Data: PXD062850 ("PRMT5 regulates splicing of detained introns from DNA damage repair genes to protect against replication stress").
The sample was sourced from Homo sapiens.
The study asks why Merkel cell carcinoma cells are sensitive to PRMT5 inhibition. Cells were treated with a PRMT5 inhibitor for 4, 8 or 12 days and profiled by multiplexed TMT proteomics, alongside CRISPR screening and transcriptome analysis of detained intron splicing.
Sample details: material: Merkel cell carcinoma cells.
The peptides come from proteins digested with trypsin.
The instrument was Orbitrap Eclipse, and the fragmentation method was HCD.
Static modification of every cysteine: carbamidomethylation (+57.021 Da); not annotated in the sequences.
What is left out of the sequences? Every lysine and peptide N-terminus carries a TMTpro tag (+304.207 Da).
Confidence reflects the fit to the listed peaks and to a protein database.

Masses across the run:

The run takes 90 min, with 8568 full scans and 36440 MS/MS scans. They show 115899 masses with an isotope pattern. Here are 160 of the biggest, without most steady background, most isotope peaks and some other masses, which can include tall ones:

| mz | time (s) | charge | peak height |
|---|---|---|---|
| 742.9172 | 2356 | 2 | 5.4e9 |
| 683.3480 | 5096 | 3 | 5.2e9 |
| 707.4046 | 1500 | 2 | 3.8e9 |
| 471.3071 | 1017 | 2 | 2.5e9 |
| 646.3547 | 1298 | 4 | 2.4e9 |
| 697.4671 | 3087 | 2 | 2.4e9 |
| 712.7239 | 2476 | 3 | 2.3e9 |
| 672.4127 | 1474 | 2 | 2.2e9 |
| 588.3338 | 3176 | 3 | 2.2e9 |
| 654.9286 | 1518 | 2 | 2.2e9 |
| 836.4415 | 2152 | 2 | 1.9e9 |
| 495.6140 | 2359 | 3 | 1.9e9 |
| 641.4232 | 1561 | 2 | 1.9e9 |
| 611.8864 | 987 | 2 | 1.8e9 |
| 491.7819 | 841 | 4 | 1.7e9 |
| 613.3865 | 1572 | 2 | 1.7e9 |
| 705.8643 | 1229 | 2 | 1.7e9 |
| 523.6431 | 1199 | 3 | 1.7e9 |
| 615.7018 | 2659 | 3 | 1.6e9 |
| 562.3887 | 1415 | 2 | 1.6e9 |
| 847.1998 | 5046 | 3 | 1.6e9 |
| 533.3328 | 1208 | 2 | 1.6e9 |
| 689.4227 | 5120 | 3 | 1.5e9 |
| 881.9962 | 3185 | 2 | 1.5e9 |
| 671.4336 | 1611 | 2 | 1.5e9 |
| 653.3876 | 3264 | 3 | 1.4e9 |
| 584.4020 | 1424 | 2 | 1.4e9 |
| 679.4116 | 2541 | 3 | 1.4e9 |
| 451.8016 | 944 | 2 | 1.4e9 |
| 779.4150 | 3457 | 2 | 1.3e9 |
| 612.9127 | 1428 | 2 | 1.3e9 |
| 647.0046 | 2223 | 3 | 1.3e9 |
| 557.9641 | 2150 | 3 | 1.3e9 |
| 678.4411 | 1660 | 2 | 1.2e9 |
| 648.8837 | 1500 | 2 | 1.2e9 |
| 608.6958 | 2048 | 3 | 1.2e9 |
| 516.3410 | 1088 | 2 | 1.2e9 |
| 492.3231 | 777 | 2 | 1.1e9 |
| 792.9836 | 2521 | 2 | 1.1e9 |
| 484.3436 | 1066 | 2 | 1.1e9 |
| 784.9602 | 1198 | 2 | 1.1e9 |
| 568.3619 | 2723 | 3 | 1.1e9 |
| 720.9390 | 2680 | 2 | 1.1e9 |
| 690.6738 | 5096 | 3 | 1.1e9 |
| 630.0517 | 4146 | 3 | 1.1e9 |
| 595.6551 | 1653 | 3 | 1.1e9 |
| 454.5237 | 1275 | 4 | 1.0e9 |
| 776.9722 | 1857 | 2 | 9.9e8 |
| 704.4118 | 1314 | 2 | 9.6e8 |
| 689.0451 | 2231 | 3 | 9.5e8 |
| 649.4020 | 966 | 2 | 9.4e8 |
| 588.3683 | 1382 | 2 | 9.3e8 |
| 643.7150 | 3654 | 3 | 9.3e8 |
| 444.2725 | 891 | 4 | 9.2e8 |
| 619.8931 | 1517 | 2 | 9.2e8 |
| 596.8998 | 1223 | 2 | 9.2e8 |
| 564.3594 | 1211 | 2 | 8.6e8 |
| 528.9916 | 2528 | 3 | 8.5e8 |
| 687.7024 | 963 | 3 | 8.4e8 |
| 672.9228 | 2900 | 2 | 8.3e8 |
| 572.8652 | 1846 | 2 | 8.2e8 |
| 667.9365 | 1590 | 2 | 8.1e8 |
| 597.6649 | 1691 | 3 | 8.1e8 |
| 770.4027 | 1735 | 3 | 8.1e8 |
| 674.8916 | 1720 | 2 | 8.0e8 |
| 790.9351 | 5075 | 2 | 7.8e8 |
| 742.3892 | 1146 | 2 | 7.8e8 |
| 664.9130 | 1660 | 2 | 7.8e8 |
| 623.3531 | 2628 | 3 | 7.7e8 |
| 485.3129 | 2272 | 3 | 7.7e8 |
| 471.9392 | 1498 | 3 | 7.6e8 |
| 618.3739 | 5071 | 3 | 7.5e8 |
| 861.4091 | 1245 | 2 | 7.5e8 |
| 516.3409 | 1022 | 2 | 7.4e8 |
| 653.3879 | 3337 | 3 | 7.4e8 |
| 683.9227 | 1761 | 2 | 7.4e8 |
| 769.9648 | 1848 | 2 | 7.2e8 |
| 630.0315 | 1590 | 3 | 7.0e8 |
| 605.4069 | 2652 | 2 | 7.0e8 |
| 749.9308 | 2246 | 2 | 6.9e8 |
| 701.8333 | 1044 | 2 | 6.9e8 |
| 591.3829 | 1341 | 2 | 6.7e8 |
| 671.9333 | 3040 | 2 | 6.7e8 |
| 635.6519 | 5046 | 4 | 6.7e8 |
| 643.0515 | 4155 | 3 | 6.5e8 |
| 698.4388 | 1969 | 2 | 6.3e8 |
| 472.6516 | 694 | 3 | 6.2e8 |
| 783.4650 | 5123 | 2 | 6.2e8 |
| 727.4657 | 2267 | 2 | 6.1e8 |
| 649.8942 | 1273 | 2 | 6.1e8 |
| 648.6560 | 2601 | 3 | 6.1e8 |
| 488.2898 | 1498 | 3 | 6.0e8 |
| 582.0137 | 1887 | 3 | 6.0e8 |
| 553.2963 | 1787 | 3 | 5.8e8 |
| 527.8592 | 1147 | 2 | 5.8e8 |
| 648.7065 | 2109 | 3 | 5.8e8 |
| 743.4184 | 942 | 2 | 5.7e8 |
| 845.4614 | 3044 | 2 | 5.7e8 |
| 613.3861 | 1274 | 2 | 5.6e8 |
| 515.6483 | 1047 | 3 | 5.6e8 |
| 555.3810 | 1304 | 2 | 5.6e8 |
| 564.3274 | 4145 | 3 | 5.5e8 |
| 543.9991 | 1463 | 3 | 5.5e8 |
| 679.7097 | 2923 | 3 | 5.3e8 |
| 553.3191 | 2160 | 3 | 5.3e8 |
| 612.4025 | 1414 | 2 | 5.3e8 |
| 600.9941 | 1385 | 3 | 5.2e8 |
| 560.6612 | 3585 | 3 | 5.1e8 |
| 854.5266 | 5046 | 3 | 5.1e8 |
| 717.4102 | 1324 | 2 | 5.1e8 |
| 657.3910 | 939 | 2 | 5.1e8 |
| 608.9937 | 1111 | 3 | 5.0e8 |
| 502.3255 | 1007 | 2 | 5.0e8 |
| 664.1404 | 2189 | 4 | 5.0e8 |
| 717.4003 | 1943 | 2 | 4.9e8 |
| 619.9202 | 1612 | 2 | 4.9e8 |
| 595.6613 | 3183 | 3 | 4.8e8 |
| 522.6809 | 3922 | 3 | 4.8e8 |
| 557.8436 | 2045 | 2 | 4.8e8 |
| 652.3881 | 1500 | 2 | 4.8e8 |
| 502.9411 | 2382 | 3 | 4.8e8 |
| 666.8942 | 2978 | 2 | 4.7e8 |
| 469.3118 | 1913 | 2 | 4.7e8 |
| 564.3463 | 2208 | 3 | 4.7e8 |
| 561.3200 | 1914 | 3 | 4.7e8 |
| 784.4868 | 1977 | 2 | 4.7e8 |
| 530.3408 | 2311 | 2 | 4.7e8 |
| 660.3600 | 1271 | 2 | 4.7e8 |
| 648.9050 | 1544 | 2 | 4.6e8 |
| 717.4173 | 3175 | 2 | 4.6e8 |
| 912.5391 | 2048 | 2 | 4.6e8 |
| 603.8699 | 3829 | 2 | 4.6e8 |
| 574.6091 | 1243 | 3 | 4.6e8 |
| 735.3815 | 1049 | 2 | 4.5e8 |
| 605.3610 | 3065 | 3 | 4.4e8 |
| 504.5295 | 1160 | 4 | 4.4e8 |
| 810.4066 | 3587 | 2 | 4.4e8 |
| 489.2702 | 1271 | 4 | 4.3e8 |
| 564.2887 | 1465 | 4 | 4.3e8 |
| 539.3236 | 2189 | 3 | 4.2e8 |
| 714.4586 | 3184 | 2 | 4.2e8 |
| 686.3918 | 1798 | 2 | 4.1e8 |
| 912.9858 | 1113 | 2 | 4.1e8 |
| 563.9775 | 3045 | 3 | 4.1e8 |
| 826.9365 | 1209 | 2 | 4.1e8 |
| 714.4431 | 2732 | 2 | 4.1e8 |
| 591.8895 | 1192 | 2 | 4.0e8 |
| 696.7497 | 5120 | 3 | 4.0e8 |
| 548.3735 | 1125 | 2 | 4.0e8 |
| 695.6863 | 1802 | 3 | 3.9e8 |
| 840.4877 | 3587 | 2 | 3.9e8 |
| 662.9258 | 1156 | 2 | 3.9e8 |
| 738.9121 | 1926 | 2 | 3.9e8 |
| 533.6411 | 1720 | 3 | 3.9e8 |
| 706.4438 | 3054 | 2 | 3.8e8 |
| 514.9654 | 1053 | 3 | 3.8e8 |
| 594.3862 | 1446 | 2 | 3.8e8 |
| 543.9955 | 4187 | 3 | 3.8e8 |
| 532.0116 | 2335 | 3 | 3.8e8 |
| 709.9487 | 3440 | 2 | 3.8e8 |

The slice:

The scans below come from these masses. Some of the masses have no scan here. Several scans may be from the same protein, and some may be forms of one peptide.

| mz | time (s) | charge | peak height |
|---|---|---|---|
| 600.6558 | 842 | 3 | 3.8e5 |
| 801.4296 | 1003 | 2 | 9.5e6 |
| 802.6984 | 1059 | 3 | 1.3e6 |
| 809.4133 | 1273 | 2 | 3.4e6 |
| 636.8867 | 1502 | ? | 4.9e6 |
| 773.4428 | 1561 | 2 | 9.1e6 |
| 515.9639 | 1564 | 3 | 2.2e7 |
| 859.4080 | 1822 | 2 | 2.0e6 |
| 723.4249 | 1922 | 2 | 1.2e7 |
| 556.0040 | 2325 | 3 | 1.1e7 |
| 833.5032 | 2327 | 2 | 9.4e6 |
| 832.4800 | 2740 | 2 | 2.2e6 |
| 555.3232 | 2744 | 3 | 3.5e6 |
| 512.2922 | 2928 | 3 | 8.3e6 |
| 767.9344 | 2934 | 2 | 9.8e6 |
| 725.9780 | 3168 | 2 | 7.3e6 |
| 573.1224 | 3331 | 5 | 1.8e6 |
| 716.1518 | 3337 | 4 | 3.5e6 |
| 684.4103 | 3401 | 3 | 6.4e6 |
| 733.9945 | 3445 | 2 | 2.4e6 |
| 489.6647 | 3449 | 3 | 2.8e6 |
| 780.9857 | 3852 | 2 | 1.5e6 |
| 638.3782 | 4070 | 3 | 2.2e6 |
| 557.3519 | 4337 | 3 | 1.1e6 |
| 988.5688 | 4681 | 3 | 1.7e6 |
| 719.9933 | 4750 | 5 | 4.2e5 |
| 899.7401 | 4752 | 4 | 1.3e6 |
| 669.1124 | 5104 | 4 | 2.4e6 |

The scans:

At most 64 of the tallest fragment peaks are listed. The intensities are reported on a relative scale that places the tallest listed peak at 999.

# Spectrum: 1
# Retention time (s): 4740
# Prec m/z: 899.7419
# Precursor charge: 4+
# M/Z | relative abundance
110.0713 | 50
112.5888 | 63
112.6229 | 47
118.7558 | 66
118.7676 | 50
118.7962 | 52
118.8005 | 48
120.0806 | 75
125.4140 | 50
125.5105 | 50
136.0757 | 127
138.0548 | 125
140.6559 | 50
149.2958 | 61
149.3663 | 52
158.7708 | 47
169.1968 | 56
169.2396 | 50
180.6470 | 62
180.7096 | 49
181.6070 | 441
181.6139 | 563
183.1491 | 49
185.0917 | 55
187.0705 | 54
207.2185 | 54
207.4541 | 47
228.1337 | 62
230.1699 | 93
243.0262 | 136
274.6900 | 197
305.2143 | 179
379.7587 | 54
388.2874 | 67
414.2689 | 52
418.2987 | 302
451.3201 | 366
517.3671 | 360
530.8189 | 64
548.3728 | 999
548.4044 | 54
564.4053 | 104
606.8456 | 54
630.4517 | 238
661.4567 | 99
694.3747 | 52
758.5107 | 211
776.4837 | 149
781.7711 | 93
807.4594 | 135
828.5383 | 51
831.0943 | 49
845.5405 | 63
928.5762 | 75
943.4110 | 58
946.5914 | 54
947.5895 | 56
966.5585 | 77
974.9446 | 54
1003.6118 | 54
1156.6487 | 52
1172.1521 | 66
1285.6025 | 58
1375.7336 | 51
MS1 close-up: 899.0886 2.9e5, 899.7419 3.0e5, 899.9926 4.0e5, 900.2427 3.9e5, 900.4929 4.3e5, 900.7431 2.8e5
Peak assignments: 110.0713 imm H; 120.0806 imm F; 136.0757 imm Y; 187.0705 int. GE; 228.1337 int. NL; 274.6900 y2++; 305.2143 intact tag; 418.2987 b1; 451.3201 y1; 517.3671 b2; 548.3728 y2; 630.4517 b3; 661.4567 y3; 758.5107 b4; 776.4837 y4; 845.5405 b5; 928.5762 b6-H2O; 946.5914 b6; 947.5895 b6 M+1; 1003.6118 b7; 1375.7336 b11
Peptide candidates:
1) LVIQSTGGGEEYLPVSHTCFNLLDLPK - 0.90

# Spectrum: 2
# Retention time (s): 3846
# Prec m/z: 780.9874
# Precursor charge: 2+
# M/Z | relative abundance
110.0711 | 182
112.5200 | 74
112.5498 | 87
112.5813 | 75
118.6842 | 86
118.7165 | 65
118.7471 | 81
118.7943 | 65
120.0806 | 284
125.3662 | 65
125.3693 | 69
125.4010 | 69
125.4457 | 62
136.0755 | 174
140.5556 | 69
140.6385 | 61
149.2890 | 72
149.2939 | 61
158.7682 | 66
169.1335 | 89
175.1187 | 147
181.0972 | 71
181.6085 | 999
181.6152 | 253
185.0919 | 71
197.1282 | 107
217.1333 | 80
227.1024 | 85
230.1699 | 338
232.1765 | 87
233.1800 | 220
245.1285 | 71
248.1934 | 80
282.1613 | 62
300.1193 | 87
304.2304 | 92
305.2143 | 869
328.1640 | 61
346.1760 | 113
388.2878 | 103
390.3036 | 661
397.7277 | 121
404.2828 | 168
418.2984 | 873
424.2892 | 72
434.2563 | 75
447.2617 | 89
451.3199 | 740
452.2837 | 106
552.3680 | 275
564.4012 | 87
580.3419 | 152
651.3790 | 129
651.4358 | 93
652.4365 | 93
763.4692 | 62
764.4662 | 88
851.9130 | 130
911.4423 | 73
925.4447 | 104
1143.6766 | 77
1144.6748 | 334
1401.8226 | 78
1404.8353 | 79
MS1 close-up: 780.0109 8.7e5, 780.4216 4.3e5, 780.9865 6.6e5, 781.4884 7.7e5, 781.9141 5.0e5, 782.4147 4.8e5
Peak assignments: 120.0806 imm F; 305.2143 intact tag; 328.1640 int. PFT-H2O; 346.1760 int. PFT; 390.3036 a1; 418.2984 b1; 451.3199 y1; 552.3680 y2; 651.4358 y3; 763.4692 b4; 1143.6766 y7
Peptide candidates:
1) LPFTFVTK - 0.98

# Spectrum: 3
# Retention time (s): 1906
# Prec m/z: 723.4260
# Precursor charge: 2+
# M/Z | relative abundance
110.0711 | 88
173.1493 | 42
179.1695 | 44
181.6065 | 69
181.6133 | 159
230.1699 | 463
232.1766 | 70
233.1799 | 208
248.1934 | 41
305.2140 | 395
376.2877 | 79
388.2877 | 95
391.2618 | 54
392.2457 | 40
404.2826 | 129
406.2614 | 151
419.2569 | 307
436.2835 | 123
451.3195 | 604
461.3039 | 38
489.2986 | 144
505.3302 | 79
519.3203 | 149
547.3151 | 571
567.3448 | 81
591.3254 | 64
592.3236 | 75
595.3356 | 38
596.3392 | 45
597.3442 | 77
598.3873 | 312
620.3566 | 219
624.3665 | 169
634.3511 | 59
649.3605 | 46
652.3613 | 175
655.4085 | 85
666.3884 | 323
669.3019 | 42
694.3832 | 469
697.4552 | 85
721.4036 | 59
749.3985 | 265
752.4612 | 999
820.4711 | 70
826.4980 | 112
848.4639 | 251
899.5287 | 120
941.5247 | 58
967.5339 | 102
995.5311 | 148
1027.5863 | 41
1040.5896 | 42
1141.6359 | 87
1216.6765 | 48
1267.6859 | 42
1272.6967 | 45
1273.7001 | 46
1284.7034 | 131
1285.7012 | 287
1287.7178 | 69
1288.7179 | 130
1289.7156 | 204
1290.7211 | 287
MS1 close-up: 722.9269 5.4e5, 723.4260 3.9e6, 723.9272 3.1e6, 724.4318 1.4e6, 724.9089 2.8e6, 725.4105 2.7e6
Peak assignments: 305.2140 intact tag; 406.2614 b1; 451.3195 y1; 505.3302 b2; 598.3873 y2; 620.3566 b3; 697.4552 y3; 721.4036 a4; 749.3985 b4; 820.4711 a5; 826.4980 y4; 848.4639 b5; 941.5247 y5; 967.5339 a6; 995.5311 b6; 1040.5896 y6
Peptide candidates:
1) TVDEVFK - 0.99

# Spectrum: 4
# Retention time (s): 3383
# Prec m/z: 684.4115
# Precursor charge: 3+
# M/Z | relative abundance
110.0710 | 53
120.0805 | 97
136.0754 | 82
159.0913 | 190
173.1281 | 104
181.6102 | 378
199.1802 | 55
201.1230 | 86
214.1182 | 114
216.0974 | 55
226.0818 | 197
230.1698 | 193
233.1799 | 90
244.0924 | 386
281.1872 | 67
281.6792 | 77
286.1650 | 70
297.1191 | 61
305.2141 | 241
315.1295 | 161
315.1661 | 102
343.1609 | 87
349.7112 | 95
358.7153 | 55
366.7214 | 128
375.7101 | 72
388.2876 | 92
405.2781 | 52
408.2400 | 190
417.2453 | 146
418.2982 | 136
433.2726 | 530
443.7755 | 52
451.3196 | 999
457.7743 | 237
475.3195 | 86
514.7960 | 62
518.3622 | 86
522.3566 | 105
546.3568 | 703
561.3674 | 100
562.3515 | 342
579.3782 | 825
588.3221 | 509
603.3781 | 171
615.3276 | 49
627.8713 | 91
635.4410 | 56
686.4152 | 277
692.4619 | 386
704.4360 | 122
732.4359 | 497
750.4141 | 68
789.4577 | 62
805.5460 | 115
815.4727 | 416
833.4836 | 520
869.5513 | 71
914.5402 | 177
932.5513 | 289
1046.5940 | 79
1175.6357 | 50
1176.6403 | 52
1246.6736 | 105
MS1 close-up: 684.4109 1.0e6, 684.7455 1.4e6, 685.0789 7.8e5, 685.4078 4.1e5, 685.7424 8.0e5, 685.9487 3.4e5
Peak assignments: 159.0913 imm W; 173.1281 int. TV-CO; 201.1230 int. TV; 214.1182 int. VN; 216.0974 int. NE-CO; 226.0818 int. NE-H2O; 244.0924 int. NE; 281.6792 y2-NH3++; 297.1191 int. NEA-H2O; 305.2141 intact tag; 315.1295 int. NEA; 315.1661 int. TVN; 343.1609 int. VNE; 405.2781 a1; 433.2726 b1; 451.3196 y1; 518.3622 a2; 546.3568 b2; 561.3674 y2-H2O; 562.3515 y2-NH3; 579.3782 y2; 692.4619 y3; 704.4360 a3; 732.4359 b3; 805.5460 y4; 815.4727 b4-H2O; 833.4836 b4; 914.5402 b5-H2O; 932.5513 b5; 1046.5940 b6; 1175.6357 b7; 1176.6403 b7 M+1; 1246.6736 b8
Peptide candidates:
1) QIWTVNEALIQK - 0.99

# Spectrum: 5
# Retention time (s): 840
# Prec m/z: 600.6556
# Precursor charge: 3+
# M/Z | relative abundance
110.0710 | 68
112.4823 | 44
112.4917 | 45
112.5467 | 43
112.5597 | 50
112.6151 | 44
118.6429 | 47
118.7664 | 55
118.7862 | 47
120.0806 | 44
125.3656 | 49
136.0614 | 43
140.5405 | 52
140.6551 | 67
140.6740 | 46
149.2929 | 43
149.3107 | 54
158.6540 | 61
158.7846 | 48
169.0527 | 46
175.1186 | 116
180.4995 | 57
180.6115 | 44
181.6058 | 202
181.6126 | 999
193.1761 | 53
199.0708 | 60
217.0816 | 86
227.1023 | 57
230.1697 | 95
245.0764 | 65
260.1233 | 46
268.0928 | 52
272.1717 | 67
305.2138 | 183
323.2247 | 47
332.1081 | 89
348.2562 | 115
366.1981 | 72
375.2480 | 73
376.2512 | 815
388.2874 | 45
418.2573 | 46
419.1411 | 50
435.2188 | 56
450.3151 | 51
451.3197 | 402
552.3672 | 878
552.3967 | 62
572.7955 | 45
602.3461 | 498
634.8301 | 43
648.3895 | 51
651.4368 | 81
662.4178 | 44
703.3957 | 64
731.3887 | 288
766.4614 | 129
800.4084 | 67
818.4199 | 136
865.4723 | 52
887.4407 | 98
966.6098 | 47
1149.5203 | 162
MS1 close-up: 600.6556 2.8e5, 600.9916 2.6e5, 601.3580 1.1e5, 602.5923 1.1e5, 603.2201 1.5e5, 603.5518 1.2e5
Peak assignments: 199.0708 int. ES-H2O; 217.0816 int. ES; 227.1023 int. PE; 245.0764 int. ED; 305.2138 intact tag; 332.1081 int. SED; 348.2562 a1; 376.2512 b1; 419.1411 int. SSED; 451.3197 y1; 552.3672 y2; 602.3461 b3; 651.4368 y3; 703.3957 a4; 731.3887 b4; 766.4614 y4; 800.4084 b5-H2O; 818.4199 b5; 887.4407 b6-H2O; 1149.5203 b8
Peptide candidates:
1) APEESSEDVTK - 0.99

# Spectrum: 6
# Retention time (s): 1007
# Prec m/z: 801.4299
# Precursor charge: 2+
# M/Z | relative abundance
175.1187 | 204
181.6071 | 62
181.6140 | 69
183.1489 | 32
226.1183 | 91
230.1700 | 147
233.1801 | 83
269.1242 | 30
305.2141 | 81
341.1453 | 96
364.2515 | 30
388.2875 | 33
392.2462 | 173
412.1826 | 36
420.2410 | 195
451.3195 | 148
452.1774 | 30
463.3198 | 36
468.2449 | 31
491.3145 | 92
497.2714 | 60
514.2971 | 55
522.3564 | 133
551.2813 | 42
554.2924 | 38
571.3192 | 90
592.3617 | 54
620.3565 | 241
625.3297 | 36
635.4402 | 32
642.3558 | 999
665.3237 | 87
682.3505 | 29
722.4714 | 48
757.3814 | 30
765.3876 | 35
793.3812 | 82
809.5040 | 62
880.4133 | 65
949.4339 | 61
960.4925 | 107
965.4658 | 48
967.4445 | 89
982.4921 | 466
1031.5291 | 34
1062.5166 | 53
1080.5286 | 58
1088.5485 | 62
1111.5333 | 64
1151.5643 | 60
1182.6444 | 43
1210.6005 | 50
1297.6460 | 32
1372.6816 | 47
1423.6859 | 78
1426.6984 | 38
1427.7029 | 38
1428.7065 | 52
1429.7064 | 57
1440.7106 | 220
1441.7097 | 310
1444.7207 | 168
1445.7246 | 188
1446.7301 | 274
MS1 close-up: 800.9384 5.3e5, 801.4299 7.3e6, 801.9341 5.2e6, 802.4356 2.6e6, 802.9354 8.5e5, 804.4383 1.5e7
Peak assignments: 175.1187 y1; 226.1183 int. PQ; 305.2141 intact tag; 341.1453 int. PQD; 364.2515 a1; 392.2462 b1; 412.1826 int. PQDA; 463.3198 a2; 491.3145 b2; 497.2714 y4-NH3; 514.2971 y4; 554.2924 y5-NH3; 571.3192 y5; 592.3617 a3; 620.3565 b3; 625.3297 y6-NH3; 642.3558 y6; 757.3814 y7; 960.4925 b6; 965.4658 y9-NH3; 982.4921 y9; 1031.5291 b7; 1088.5485 b8; 1111.5333 y10; 1210.6005 y11
Peptide candidates:
1) SVEPQDAGPLER - 0.99

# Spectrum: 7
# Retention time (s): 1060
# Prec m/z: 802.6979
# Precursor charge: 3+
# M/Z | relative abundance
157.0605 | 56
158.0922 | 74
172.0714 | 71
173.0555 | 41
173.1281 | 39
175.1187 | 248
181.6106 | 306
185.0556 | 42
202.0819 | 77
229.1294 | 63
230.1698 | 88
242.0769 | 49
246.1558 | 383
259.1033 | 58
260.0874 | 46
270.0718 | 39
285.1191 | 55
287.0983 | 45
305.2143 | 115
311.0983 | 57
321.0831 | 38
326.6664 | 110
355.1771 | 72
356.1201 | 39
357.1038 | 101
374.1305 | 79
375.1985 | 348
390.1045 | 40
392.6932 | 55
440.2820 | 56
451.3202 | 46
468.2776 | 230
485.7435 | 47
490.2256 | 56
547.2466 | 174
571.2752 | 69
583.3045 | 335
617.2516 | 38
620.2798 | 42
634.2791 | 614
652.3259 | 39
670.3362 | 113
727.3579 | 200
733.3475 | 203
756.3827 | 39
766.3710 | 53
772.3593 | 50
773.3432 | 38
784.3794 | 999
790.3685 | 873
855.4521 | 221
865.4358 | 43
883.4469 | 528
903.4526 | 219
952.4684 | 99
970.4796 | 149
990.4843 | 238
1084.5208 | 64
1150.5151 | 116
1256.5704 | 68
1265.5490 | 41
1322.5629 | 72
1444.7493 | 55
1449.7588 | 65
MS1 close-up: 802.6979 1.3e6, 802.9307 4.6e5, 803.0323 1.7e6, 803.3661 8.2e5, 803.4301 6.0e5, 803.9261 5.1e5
Peak assignments: 158.0922 y1-NH3; 172.0714 int. NG; 173.0555 int. GD; 175.1187 y1; 202.0819 int. SN; 229.1294 y2-NH3; 242.0769 int. DSG-H2O; 246.1558 y2; 259.1033 int. SNG; 260.0874 int. DSG; 287.0983 int. NGD; 305.2143 intact tag; 374.1305 int. SNGD; 375.1985 y3; 440.2820 a1; 468.2776 b1; 490.2256 y4; 547.2466 y5; 583.3045 b2; 617.2516 y6-NH3; 634.2791 y6; 652.3259 b3-H2O; 670.3362 b3; 727.3579 b4; 733.3475 y7; 756.3827 a5; 766.3710 b5-H2O; 772.3593 y8-H2O; 773.3432 y8-NH3; 784.3794 b5; 790.3685 y8; 855.4521 a6; 865.4358 b6-H2O; 883.4469 b6; 903.4526 y9; 952.4684 b7-H2O; 970.4796 b7; 990.4843 y10; 1084.5208 b8; 1150.5151 y11; 1256.5704 b10; 1265.5490 y12; 1322.5629 y13
Peptide candidates:
1) YDSGGVSNGDCSLGVSGDEAR - 0.99

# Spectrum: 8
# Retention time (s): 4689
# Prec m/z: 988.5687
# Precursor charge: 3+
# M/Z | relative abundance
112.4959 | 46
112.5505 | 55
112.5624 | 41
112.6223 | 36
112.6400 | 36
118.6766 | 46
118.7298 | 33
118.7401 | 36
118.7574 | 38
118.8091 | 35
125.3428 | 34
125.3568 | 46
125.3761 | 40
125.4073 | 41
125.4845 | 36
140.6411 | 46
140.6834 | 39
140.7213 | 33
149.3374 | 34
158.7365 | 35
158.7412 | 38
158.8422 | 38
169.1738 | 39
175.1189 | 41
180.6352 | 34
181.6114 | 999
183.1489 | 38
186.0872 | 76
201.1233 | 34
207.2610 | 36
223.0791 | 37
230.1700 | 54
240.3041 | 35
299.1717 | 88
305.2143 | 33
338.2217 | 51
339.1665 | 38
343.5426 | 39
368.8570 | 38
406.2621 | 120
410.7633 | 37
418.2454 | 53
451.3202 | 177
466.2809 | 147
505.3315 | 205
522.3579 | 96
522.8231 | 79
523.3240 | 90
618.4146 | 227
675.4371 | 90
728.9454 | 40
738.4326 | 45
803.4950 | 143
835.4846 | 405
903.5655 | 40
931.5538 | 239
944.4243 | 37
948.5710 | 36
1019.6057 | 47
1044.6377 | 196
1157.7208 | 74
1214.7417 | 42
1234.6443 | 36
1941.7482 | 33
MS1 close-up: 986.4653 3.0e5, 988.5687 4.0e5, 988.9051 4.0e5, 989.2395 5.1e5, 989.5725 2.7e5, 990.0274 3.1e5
Peak assignments: 186.0872 int. GQ; 201.1233 int. SL; 299.1717 int. LGQ; 305.2143 intact tag; 406.2621 b1; 418.2454 y5++; 451.3202 y1; 505.3315 b2; 522.3579 y2; 618.4146 b3; 675.4371 b4; 738.4326 y4; 803.4950 b5; 835.4846 y5; 931.5538 b6; 948.5710 y6; 1019.6057 y7; 1044.6377 b7; 1157.7208 b8; 1214.7417 b9
Peptide candidates:
1) TVLGQQILGQLDSSSLALPSEAK - 0.99

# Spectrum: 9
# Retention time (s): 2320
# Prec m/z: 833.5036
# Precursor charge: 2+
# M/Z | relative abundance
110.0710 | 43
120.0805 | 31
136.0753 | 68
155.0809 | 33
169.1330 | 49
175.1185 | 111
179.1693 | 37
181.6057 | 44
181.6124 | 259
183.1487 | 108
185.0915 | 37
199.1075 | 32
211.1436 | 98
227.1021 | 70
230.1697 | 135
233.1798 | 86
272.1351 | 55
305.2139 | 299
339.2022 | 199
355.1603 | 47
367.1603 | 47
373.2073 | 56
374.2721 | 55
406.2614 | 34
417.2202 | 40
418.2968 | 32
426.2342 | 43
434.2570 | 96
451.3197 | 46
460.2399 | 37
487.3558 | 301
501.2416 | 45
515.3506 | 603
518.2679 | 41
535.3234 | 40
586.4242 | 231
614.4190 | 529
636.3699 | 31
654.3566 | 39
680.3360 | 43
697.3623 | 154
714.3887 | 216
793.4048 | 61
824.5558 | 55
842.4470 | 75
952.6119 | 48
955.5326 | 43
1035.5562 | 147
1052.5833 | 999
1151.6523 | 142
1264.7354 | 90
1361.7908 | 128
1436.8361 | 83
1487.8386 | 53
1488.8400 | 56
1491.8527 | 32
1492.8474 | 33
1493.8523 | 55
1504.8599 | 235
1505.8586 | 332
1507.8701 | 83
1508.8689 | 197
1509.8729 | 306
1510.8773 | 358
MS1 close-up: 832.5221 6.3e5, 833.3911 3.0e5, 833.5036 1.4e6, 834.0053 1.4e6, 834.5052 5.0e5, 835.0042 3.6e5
Peak assignments: 175.1185 y1; 183.1487 int. PL-CO; 211.1436 int. PL; 272.1351 y2-NH3; 305.2139 intact tag; 339.2022 int. PLQ; 374.2721 a1; 417.2202 y3; 426.2342 int. QPVT; 487.3558 a2; 501.2416 y4-NH3; 515.3506 b2; 518.2679 y4; 535.3234 int. PLQPV; 586.4242 a3; 614.4190 b3; 636.3699 int. PLQPVT; 697.3623 y6-NH3; 714.3887 y6; 824.5558 b5; 842.4470 y7; 952.6119 b6; 955.5326 y8; 1035.5562 y9-NH3; 1052.5833 y9; 1151.6523 y10; 1264.7354 y11
Peptide candidates:
1) PLVPLQPVTQNR - 0.99

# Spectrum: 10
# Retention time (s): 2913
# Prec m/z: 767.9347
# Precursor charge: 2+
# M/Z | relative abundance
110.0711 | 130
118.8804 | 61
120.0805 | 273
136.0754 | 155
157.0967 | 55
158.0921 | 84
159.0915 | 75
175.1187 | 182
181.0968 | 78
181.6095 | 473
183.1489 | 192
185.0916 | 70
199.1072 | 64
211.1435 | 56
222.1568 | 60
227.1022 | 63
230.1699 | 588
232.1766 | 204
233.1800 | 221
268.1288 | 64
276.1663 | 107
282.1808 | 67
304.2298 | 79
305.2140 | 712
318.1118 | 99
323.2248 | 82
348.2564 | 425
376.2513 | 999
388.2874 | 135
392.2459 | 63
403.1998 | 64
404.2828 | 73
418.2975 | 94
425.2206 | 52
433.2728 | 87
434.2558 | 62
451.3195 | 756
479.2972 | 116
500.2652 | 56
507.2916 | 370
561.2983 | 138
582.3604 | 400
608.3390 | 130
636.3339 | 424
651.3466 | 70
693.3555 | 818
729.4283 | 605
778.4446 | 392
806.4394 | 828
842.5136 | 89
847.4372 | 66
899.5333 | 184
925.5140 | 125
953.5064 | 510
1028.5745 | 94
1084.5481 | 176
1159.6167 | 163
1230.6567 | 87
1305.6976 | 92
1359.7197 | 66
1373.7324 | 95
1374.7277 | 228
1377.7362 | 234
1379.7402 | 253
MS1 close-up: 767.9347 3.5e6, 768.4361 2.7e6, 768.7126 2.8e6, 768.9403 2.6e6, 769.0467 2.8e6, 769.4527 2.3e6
Peak assignments: 120.0805 imm F; 305.2140 intact tag; 318.1118 int. MEG; 348.2564 a1; 376.2513 b1; 451.3195 y1; 479.2972 a2; 507.2916 b2; 582.3604 y2; 608.3390 a3; 636.3339 b3; 693.3555 b4; 729.4283 y3; 778.4446 a5; 806.4394 b5; 842.5136 y4; 899.5333 y5; 925.5140 a6; 953.5064 b6; 1028.5745 y6; 1084.5481 b7; 1159.6167 y7
Peptide candidates:
1) AMEGIFMK - 0.90

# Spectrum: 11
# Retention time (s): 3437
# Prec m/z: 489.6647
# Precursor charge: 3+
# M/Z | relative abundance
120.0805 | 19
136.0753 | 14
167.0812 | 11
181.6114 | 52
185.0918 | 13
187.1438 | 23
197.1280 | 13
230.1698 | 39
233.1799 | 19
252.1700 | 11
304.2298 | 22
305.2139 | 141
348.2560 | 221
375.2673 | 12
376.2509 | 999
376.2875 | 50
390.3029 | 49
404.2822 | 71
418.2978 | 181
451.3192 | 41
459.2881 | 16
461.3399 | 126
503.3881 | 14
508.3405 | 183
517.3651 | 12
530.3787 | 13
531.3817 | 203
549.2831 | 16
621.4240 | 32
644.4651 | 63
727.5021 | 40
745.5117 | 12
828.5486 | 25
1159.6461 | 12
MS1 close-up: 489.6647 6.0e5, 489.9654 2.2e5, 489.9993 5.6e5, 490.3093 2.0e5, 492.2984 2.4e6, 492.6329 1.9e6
Peak assignments: 305.2139 intact tag; 390.3029 a1; 418.2978 b1; 451.3192 y1; 503.3881 a2; 508.3405 y2; 531.3817 b2; 621.4240 y3; 644.4651 b3; 727.5021 b4-H2O; 745.5117 b4; 828.5486 b5-H2O
Peptide candidates:
1) LILTTLGK - 0.99

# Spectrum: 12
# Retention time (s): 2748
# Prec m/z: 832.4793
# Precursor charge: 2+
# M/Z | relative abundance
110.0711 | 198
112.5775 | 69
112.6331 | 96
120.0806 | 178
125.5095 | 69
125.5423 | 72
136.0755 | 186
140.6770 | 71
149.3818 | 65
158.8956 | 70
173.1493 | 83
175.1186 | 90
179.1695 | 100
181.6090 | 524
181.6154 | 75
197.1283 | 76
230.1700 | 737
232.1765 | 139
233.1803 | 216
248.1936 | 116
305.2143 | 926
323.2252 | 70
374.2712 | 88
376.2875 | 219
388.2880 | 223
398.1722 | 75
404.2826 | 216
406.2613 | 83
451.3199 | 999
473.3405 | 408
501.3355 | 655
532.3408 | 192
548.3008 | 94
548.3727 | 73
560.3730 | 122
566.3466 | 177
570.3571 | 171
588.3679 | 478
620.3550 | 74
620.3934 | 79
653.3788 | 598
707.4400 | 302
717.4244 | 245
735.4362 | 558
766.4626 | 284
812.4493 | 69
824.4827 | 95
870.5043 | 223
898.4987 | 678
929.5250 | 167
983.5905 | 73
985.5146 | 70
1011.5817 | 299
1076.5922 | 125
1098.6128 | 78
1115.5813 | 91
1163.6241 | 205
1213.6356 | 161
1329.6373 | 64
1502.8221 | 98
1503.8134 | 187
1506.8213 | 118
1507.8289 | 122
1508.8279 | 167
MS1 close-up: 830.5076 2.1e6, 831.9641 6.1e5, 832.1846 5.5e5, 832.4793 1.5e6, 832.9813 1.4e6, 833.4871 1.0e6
Peak assignments: 120.0806 imm F; 136.0755 imm Y; 305.2143 intact tag; 374.2712 a1; 398.1722 int. SFY; 451.3199 y1; 473.3405 a2; 501.3355 b2; 560.3730 a3; 566.3466 y2; 570.3571 b3-H2O; 588.3679 b3; 653.3788 y3; 707.4400 a4; 717.4244 b4-H2O; 735.4362 b4; 766.4626 y4; 870.5043 a5; 898.4987 b5; 929.5250 y5; 983.5905 a6; 1011.5817 b6; 1076.5922 y6; 1098.6128 b7; 1163.6241 y7; 1213.6356 b8
Peptide candidates:
1) PVSFYISDK - 0.99

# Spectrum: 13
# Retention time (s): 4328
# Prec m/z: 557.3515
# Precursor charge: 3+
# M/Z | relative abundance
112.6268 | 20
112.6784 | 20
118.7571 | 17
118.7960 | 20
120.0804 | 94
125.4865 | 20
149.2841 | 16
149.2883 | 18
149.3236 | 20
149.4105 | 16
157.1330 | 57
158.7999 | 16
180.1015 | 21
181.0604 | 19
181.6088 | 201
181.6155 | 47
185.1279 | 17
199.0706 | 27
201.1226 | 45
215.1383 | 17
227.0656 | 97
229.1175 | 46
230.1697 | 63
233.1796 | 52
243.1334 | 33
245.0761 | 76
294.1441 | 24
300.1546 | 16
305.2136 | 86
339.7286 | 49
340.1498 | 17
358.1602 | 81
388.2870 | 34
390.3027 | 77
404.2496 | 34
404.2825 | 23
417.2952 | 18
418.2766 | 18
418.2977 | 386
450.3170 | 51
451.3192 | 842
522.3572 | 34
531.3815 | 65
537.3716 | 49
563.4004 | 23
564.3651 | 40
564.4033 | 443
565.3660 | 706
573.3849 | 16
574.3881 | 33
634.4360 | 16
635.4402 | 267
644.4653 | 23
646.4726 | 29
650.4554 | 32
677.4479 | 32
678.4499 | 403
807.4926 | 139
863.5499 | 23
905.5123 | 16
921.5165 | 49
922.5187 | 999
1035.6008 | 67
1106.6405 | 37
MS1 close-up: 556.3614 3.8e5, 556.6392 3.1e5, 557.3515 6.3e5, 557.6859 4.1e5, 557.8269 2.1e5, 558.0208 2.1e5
Peak assignments: 120.0804 imm F; 157.1330 int. LA-CO; 185.1279 int. LA; 201.1226 int. DL-CO; 215.1383 int. IE-CO; 227.0656 int. ED-H2O; 229.1175 int. DL; 243.1334 int. IE; 245.0761 int. ED; 300.1546 int. DLA; 305.2136 intact tag; 340.1498 int. IED-H2O; 358.1602 int. IED; 390.3027 a1; 418.2977 b1; 451.3192 y1; 537.3716 a2; 564.4033 y2; 565.3660 b2; 635.4402 y3; 650.4554 a3; 678.4499 b3; 807.4926 b4; 863.5499 y5; 922.5187 b5; 1035.6008 b6; 1106.6405 b7
Peptide candidates:
1) LFIEDLAIK - 0.99

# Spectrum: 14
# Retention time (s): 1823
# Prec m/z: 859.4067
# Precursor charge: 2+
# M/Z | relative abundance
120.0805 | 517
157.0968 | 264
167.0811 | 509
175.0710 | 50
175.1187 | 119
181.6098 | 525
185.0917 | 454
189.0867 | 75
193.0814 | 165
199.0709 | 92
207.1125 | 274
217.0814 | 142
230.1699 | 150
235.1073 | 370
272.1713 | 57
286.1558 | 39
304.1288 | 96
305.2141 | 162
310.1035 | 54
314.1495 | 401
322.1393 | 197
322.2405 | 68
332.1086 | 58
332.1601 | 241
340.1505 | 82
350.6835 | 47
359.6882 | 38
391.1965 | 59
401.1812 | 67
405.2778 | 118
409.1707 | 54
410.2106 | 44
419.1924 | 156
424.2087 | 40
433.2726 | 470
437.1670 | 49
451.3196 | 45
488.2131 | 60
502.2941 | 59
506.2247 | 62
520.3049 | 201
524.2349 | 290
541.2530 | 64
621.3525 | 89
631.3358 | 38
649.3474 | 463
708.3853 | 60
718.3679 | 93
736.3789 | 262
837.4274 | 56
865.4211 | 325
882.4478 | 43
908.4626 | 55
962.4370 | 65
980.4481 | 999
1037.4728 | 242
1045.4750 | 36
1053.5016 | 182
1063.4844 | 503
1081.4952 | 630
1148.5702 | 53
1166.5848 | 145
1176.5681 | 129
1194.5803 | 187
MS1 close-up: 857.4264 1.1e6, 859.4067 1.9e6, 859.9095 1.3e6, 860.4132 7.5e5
Peak assignments: 120.0805 imm F; 157.0968 int. PS-CO; 167.0811 int. PS-H2O; 175.0710 y2-H2O; 185.0917 int. PS; 189.0867 int. SE-CO; 193.0814 y2; 199.0709 int. SE-H2O; 207.1125 int. SF-CO; 217.0814 int. SE; 235.1073 int. SF; 305.2141 intact tag; 314.1495 int. PSF-H2O; 322.1393 y3-H2O; 332.1086 int. SED; 332.1601 int. PSF; 340.1505 y3; 405.2778 a1; 409.1707 y4-H2O; 419.1924 int. PSFS; 433.2726 b1; 502.2941 b2-H2O; 506.2247 y5-H2O; 520.3049 b2; 524.2349 y5; 621.3525 a3; 631.3358 b3-H2O; 649.3474 b3; 708.3853 a4; 718.3679 b4-H2O; 736.3789 b4; 837.4274 a5; 865.4211 b5; 962.4370 b6-H2O; 980.4481 b6; 1053.5016 a7; 1063.4844 b7-H2O; 1081.4952 b7; 1166.5848 a8; 1176.5681 b8-H2O; 1194.5803 b8
Peptide candidates:
1) QSESEDTLPSFSS - 0.99

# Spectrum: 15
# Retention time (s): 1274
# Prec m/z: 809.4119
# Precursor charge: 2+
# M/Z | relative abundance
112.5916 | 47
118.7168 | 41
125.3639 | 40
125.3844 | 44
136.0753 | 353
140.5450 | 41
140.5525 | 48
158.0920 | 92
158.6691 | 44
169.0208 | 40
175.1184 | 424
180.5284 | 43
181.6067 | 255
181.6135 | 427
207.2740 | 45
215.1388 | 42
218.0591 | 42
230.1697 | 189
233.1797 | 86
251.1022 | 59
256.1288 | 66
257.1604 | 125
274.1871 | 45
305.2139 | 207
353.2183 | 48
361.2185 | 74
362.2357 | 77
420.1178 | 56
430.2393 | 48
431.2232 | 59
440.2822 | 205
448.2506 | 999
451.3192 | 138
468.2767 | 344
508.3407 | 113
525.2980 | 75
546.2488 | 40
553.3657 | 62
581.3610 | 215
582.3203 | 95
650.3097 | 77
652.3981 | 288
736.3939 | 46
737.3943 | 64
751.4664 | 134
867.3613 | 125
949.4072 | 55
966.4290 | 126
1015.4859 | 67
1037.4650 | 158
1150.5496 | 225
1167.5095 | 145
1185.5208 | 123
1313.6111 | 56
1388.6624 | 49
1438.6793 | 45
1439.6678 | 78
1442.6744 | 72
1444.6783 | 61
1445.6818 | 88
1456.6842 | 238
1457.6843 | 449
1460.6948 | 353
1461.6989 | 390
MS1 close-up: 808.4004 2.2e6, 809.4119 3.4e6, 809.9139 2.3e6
Peak assignments: 136.0753 imm Y; 158.0920 y1-NH3; 175.1184 y1; 218.0591 int. GC; 257.1604 y2-NH3; 274.1871 y2; 305.2139 intact tag; 361.2185 y3; 420.1178 int. GCSD; 430.2393 y4-H2O; 431.2232 y4-NH3; 440.2822 a1; 448.2506 y4; 468.2767 b1; 546.2488 y5-NH3; 553.3657 a2; 581.3610 b2; 650.3097 y6; 652.3981 b3; 751.4664 b4; 867.3613 y8; 949.4072 y9-NH3; 966.4290 y9; 1037.4650 y10; 1150.5496 y11
Peptide candidates:
1) YLAVGCSDSSVR - 0.99

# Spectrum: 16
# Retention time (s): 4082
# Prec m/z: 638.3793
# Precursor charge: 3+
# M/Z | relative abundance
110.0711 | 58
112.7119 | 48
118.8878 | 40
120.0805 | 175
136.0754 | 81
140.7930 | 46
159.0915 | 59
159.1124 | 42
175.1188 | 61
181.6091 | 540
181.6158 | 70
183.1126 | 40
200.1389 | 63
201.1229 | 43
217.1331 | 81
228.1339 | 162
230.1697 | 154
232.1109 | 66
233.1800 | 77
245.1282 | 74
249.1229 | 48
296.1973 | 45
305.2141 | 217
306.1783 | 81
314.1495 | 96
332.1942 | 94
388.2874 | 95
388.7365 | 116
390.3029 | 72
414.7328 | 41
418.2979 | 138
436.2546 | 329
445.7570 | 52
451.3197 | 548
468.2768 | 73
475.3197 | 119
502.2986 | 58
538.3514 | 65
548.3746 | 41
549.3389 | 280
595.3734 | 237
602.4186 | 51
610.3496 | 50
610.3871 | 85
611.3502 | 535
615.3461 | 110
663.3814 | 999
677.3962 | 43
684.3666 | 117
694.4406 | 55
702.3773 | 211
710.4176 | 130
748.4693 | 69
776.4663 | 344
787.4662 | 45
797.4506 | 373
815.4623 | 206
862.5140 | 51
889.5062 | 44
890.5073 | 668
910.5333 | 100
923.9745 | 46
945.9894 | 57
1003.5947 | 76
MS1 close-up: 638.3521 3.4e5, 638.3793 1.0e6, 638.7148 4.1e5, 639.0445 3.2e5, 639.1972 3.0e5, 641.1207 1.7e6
Peak assignments: 183.1126 int. LS-H2O; 200.1389 int. IN-CO; 201.1229 int. LS; 228.1339 int. IN; 305.2141 intact tag; 306.1783 y2++; 436.2546 b1; 451.3197 y1; 549.3389 b2; 611.3502 y2; 663.3814 b3; 710.4176 y3; 748.4693 a4; 776.4663 b4; 797.4506 y4; 862.5140 a5; 890.5073 b5; 910.5333 y5; 1003.5947 b6
Peptide candidates:
1) MININILSVCK - 0.99

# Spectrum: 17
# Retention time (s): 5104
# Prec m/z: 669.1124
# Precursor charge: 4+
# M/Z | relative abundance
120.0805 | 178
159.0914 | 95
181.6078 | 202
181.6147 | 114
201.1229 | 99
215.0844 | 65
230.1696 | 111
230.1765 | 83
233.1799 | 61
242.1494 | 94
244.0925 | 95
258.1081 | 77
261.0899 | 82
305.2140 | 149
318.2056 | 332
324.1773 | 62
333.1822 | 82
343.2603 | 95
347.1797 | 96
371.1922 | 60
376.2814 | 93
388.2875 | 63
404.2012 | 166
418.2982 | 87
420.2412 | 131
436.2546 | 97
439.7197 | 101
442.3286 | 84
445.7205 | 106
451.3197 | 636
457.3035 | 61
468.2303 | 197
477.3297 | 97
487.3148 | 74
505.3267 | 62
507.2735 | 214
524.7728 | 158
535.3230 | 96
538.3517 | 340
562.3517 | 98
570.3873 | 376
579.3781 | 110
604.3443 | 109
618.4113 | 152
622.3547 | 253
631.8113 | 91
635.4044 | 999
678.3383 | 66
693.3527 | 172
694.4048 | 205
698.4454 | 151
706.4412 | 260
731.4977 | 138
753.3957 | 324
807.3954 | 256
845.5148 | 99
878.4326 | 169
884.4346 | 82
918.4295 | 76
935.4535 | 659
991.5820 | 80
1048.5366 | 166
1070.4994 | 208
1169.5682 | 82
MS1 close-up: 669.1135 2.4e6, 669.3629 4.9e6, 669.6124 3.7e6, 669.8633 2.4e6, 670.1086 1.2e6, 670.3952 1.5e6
Peak assignments: 159.0914 imm W; 201.1229 int. TV; 242.1494 int. AGI; 305.2140 intact tag; 318.2056 y3++; 420.2412 b1; 451.3197 y1; 507.2735 b2; 538.3517 y2; 635.4044 y3; 693.3527 b3; 706.4412 y4; 807.3954 b4; 878.4326 b5; 918.4295 b6-NH3; 935.4535 b6; 1048.5366 b7
Peptide candidates:
1) DSWNAGIMTVMSALSVAPSK - 0.99

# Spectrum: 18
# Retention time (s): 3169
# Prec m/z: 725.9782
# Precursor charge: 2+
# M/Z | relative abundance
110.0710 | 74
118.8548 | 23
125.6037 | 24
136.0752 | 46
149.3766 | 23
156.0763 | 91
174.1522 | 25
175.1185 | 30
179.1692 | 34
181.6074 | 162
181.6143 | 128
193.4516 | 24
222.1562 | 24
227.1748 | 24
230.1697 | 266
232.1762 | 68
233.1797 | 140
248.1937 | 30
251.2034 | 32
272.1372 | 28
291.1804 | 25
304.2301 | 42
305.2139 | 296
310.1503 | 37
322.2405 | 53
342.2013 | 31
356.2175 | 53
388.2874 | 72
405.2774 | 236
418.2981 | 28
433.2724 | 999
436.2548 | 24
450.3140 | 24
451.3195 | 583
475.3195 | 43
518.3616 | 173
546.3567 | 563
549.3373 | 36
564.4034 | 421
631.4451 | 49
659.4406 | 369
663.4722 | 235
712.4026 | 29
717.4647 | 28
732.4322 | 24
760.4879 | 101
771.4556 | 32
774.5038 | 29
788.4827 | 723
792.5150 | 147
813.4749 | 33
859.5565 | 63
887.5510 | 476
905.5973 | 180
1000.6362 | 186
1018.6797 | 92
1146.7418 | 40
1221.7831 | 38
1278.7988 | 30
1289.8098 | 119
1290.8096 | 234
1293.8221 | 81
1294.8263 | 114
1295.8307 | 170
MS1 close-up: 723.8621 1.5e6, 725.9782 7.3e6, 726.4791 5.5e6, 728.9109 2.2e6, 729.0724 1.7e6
Peak assignments: 227.1748 int. IL; 305.2139 intact tag; 342.2013 int. LEV; 356.2175 int. ILE; 405.2774 a1; 433.2724 b1; 451.3195 y1; 518.3616 a2; 546.3567 b2; 564.4034 y2; 631.4451 a3; 659.4406 b3; 663.4722 y3; 717.4647 p-NH3++; 760.4879 a4; 771.4556 b4-NH3; 774.5038 y4-H2O; 788.4827 b4; 792.5150 y4; 859.5565 a5; 887.5510 b5; 905.5973 y5; 1000.6362 b6; 1018.6797 y6
Peptide candidates:
1) QILEVLK - 0.50
2) QLIEVLK - 0.50
The sequence fits with Ile and with Leu.

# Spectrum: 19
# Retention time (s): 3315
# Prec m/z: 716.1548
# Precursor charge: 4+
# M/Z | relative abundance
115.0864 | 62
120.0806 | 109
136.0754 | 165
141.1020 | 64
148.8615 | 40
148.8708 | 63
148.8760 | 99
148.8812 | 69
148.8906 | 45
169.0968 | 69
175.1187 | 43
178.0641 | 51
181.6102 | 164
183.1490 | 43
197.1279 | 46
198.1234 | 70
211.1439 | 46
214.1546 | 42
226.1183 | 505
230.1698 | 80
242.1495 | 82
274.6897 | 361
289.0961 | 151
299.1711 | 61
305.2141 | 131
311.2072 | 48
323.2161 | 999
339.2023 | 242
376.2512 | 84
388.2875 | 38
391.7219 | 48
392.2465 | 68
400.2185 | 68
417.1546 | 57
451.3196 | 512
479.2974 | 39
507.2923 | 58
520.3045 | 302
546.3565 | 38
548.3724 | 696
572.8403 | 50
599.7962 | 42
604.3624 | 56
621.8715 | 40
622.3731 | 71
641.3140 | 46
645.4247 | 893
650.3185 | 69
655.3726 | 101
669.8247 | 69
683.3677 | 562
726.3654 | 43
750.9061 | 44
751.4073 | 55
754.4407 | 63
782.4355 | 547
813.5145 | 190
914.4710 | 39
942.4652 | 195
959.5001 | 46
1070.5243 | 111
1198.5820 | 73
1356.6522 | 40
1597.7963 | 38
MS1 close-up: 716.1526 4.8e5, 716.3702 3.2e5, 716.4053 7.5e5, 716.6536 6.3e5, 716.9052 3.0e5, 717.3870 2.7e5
Peak assignments: 136.0754 imm Y; 141.1020 int. PA-CO; 169.0968 int. PA; 183.1490 int. IP-CO; 198.1234 int. PQ-CO; 211.1439 int. IP; 214.1546 int. LQ-CO; 226.1183 int. PQ; 242.1495 int. LQ; 274.6897 y2++; 289.0961 int. CQ; 299.1711 int. GLQ; 305.2141 intact tag; 323.2161 y3++; 339.2023 int. QIP; 392.2465 b1; 400.2185 int. QTGL; 417.1546 int. CQQ; 451.3196 y1; 507.2923 int. PQLPA; 520.3045 b2; 548.3724 y2; 645.4247 y3; 655.3726 a3; 683.3677 b3; 754.4407 a4; 782.4355 b4; 813.5145 y5; 914.4710 a5; 942.4652 b5; 1070.5243 b6; 1198.5820 b7; 1356.6522 b9; 1597.7963 b11
Peptide candidates:
1) SQYVCQQTGLQIPQLPAPPK - 0.99

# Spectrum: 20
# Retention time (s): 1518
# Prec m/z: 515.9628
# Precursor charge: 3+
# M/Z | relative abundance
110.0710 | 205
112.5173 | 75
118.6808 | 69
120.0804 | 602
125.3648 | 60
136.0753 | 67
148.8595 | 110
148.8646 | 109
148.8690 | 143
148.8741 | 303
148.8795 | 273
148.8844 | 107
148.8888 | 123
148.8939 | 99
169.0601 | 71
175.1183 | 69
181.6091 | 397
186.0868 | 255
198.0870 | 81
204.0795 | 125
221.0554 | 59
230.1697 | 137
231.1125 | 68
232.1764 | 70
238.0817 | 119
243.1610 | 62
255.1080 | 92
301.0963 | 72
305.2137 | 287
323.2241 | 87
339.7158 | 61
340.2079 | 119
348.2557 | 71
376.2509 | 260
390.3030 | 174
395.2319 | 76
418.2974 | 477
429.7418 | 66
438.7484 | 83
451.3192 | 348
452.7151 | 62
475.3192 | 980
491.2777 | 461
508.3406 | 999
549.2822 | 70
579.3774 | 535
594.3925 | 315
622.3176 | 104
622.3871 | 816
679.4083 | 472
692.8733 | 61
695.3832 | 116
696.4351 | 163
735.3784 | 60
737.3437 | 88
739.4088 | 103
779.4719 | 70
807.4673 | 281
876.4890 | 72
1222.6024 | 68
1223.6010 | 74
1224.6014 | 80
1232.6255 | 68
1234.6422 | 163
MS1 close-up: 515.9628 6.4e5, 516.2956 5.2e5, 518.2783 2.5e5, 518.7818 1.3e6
Peak assignments: 120.0804 imm F; 186.0868 int. GQ; 305.2137 intact tag; 390.3030 a1; 418.2974 b1; 451.3192 y1; 475.3192 b2; 508.3406 y2; 579.3774 y3; 594.3925 a3; 622.3871 b3; 679.4083 b4; 739.4088 y4; 779.4719 a5; 807.4673 b5
Peptide candidates:
1) IGFGQCAGK - 0.99

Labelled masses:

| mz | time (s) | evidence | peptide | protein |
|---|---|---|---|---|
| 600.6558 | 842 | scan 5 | APEESSEDVTK | DCAF6 |
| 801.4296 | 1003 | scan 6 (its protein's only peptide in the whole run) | SVEPQDAGPLER | OGFR (rests on one peptide) |
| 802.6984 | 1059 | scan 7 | YDSGGVSNGDCSLGVSGDEAR | PLCL2 |
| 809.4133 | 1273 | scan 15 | YLAVGCSDSSVR | DCAF6 |
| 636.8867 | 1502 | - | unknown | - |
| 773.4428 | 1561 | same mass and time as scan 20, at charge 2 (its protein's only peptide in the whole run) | IGFGQCAGK | FAH (rests on one peptide) |
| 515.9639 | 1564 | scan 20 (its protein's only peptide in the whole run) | IGFGQCAGK | FAH (rests on one peptide) |
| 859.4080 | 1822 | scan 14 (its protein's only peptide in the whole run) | QSESEDTLPSFSS | PLEKHA3 (rests on one peptide) |
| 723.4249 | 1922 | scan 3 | TVDEVFK | PLCL2 |
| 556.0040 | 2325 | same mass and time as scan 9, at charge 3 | PLVPLQPVTQNR | PKP2 |
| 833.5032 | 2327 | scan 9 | PLVPLQPVTQNR | PKP2 |
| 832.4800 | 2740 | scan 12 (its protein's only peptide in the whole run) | PVSFYISDK | CAAP1 (rests on one peptide) |
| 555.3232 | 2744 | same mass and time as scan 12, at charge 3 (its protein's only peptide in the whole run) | PVSFYISDK | CAAP1 (rests on one peptide) |
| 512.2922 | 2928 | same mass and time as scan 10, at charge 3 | AMEGIFMK | - |
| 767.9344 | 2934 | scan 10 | AMEGIFMK | - |
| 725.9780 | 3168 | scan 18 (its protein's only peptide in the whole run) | QILEVLK (I or L uncertain) | PXK (or a close relative) (rests on one peptide) |
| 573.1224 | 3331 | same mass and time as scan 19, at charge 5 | SQYVCQQTGLQIPQLPAPPK | MICOS13 |
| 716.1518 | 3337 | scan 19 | SQYVCQQTGLQIPQLPAPPK | MICOS13 |
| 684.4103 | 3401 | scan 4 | QIWTVNEALIQK | HERC4 |
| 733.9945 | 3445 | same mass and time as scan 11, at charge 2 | LILTTLGK | LIN54 |
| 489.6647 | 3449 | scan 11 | LILTTLGK | LIN54 |
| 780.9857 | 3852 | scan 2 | LPFTFVTK | LIN54 |
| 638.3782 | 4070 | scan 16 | MININILSVCK | HSD17B12 |
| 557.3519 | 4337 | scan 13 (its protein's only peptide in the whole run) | LFIEDLAIK | TARBP1 (rests on one peptide) |
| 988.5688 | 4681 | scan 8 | TVLGQQILGQLDSSSLALPSEAK | PKP2 |
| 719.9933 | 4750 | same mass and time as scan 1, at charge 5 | LVIQSTGGGEEYLPVSHTCFNLLDLPK | HERC4 |
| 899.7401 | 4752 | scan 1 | LVIQSTGGGEEYLPVSHTCFNLLDLPK | HERC4 |
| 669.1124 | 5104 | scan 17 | DSWNAGIMTVMSALSVAPSK | MICOS13 |

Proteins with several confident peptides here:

- Scans 1 and 4: 2 peptides of Probable E3 ubiquitin-protein ligase HERC4 (HERC4, Q5GLZ8). These scans cover residues 398-409 and 1007-1033 of its 1057 residues.
- Scans 2 and 11: 2 peptides of Protein lin-54 homolog (LIN54, Q6MZP7). These scans cover residues 140-147 and 684-691 of its 749 residues.
- Scans 3 and 7: 2 peptides of Inactive phospholipase C-like protein 2 (PLCL2, Q9UPR0). These scans cover residues 49-69 and 915-921 of its 1127 residues.
- Scans 5 and 15: 2 peptides of DDB1- and CUL4-associated factor 6 (DCAF6, Q58WW2). These scans cover residues 206-217 and 539-549 of its 860 residues.
- Scans 8 and 9: 2 peptides of Plakophilin-2 (PKP2, Q99959). These scans cover residues 15-37 and 273-284 of its 881 residues.
- Scans 17 and 19: 2 peptides of MICOS complex subunit MIC13 (MICOS13, Q5XKP0). These scans cover residues 56-75 and 82-101 of its 118 residues.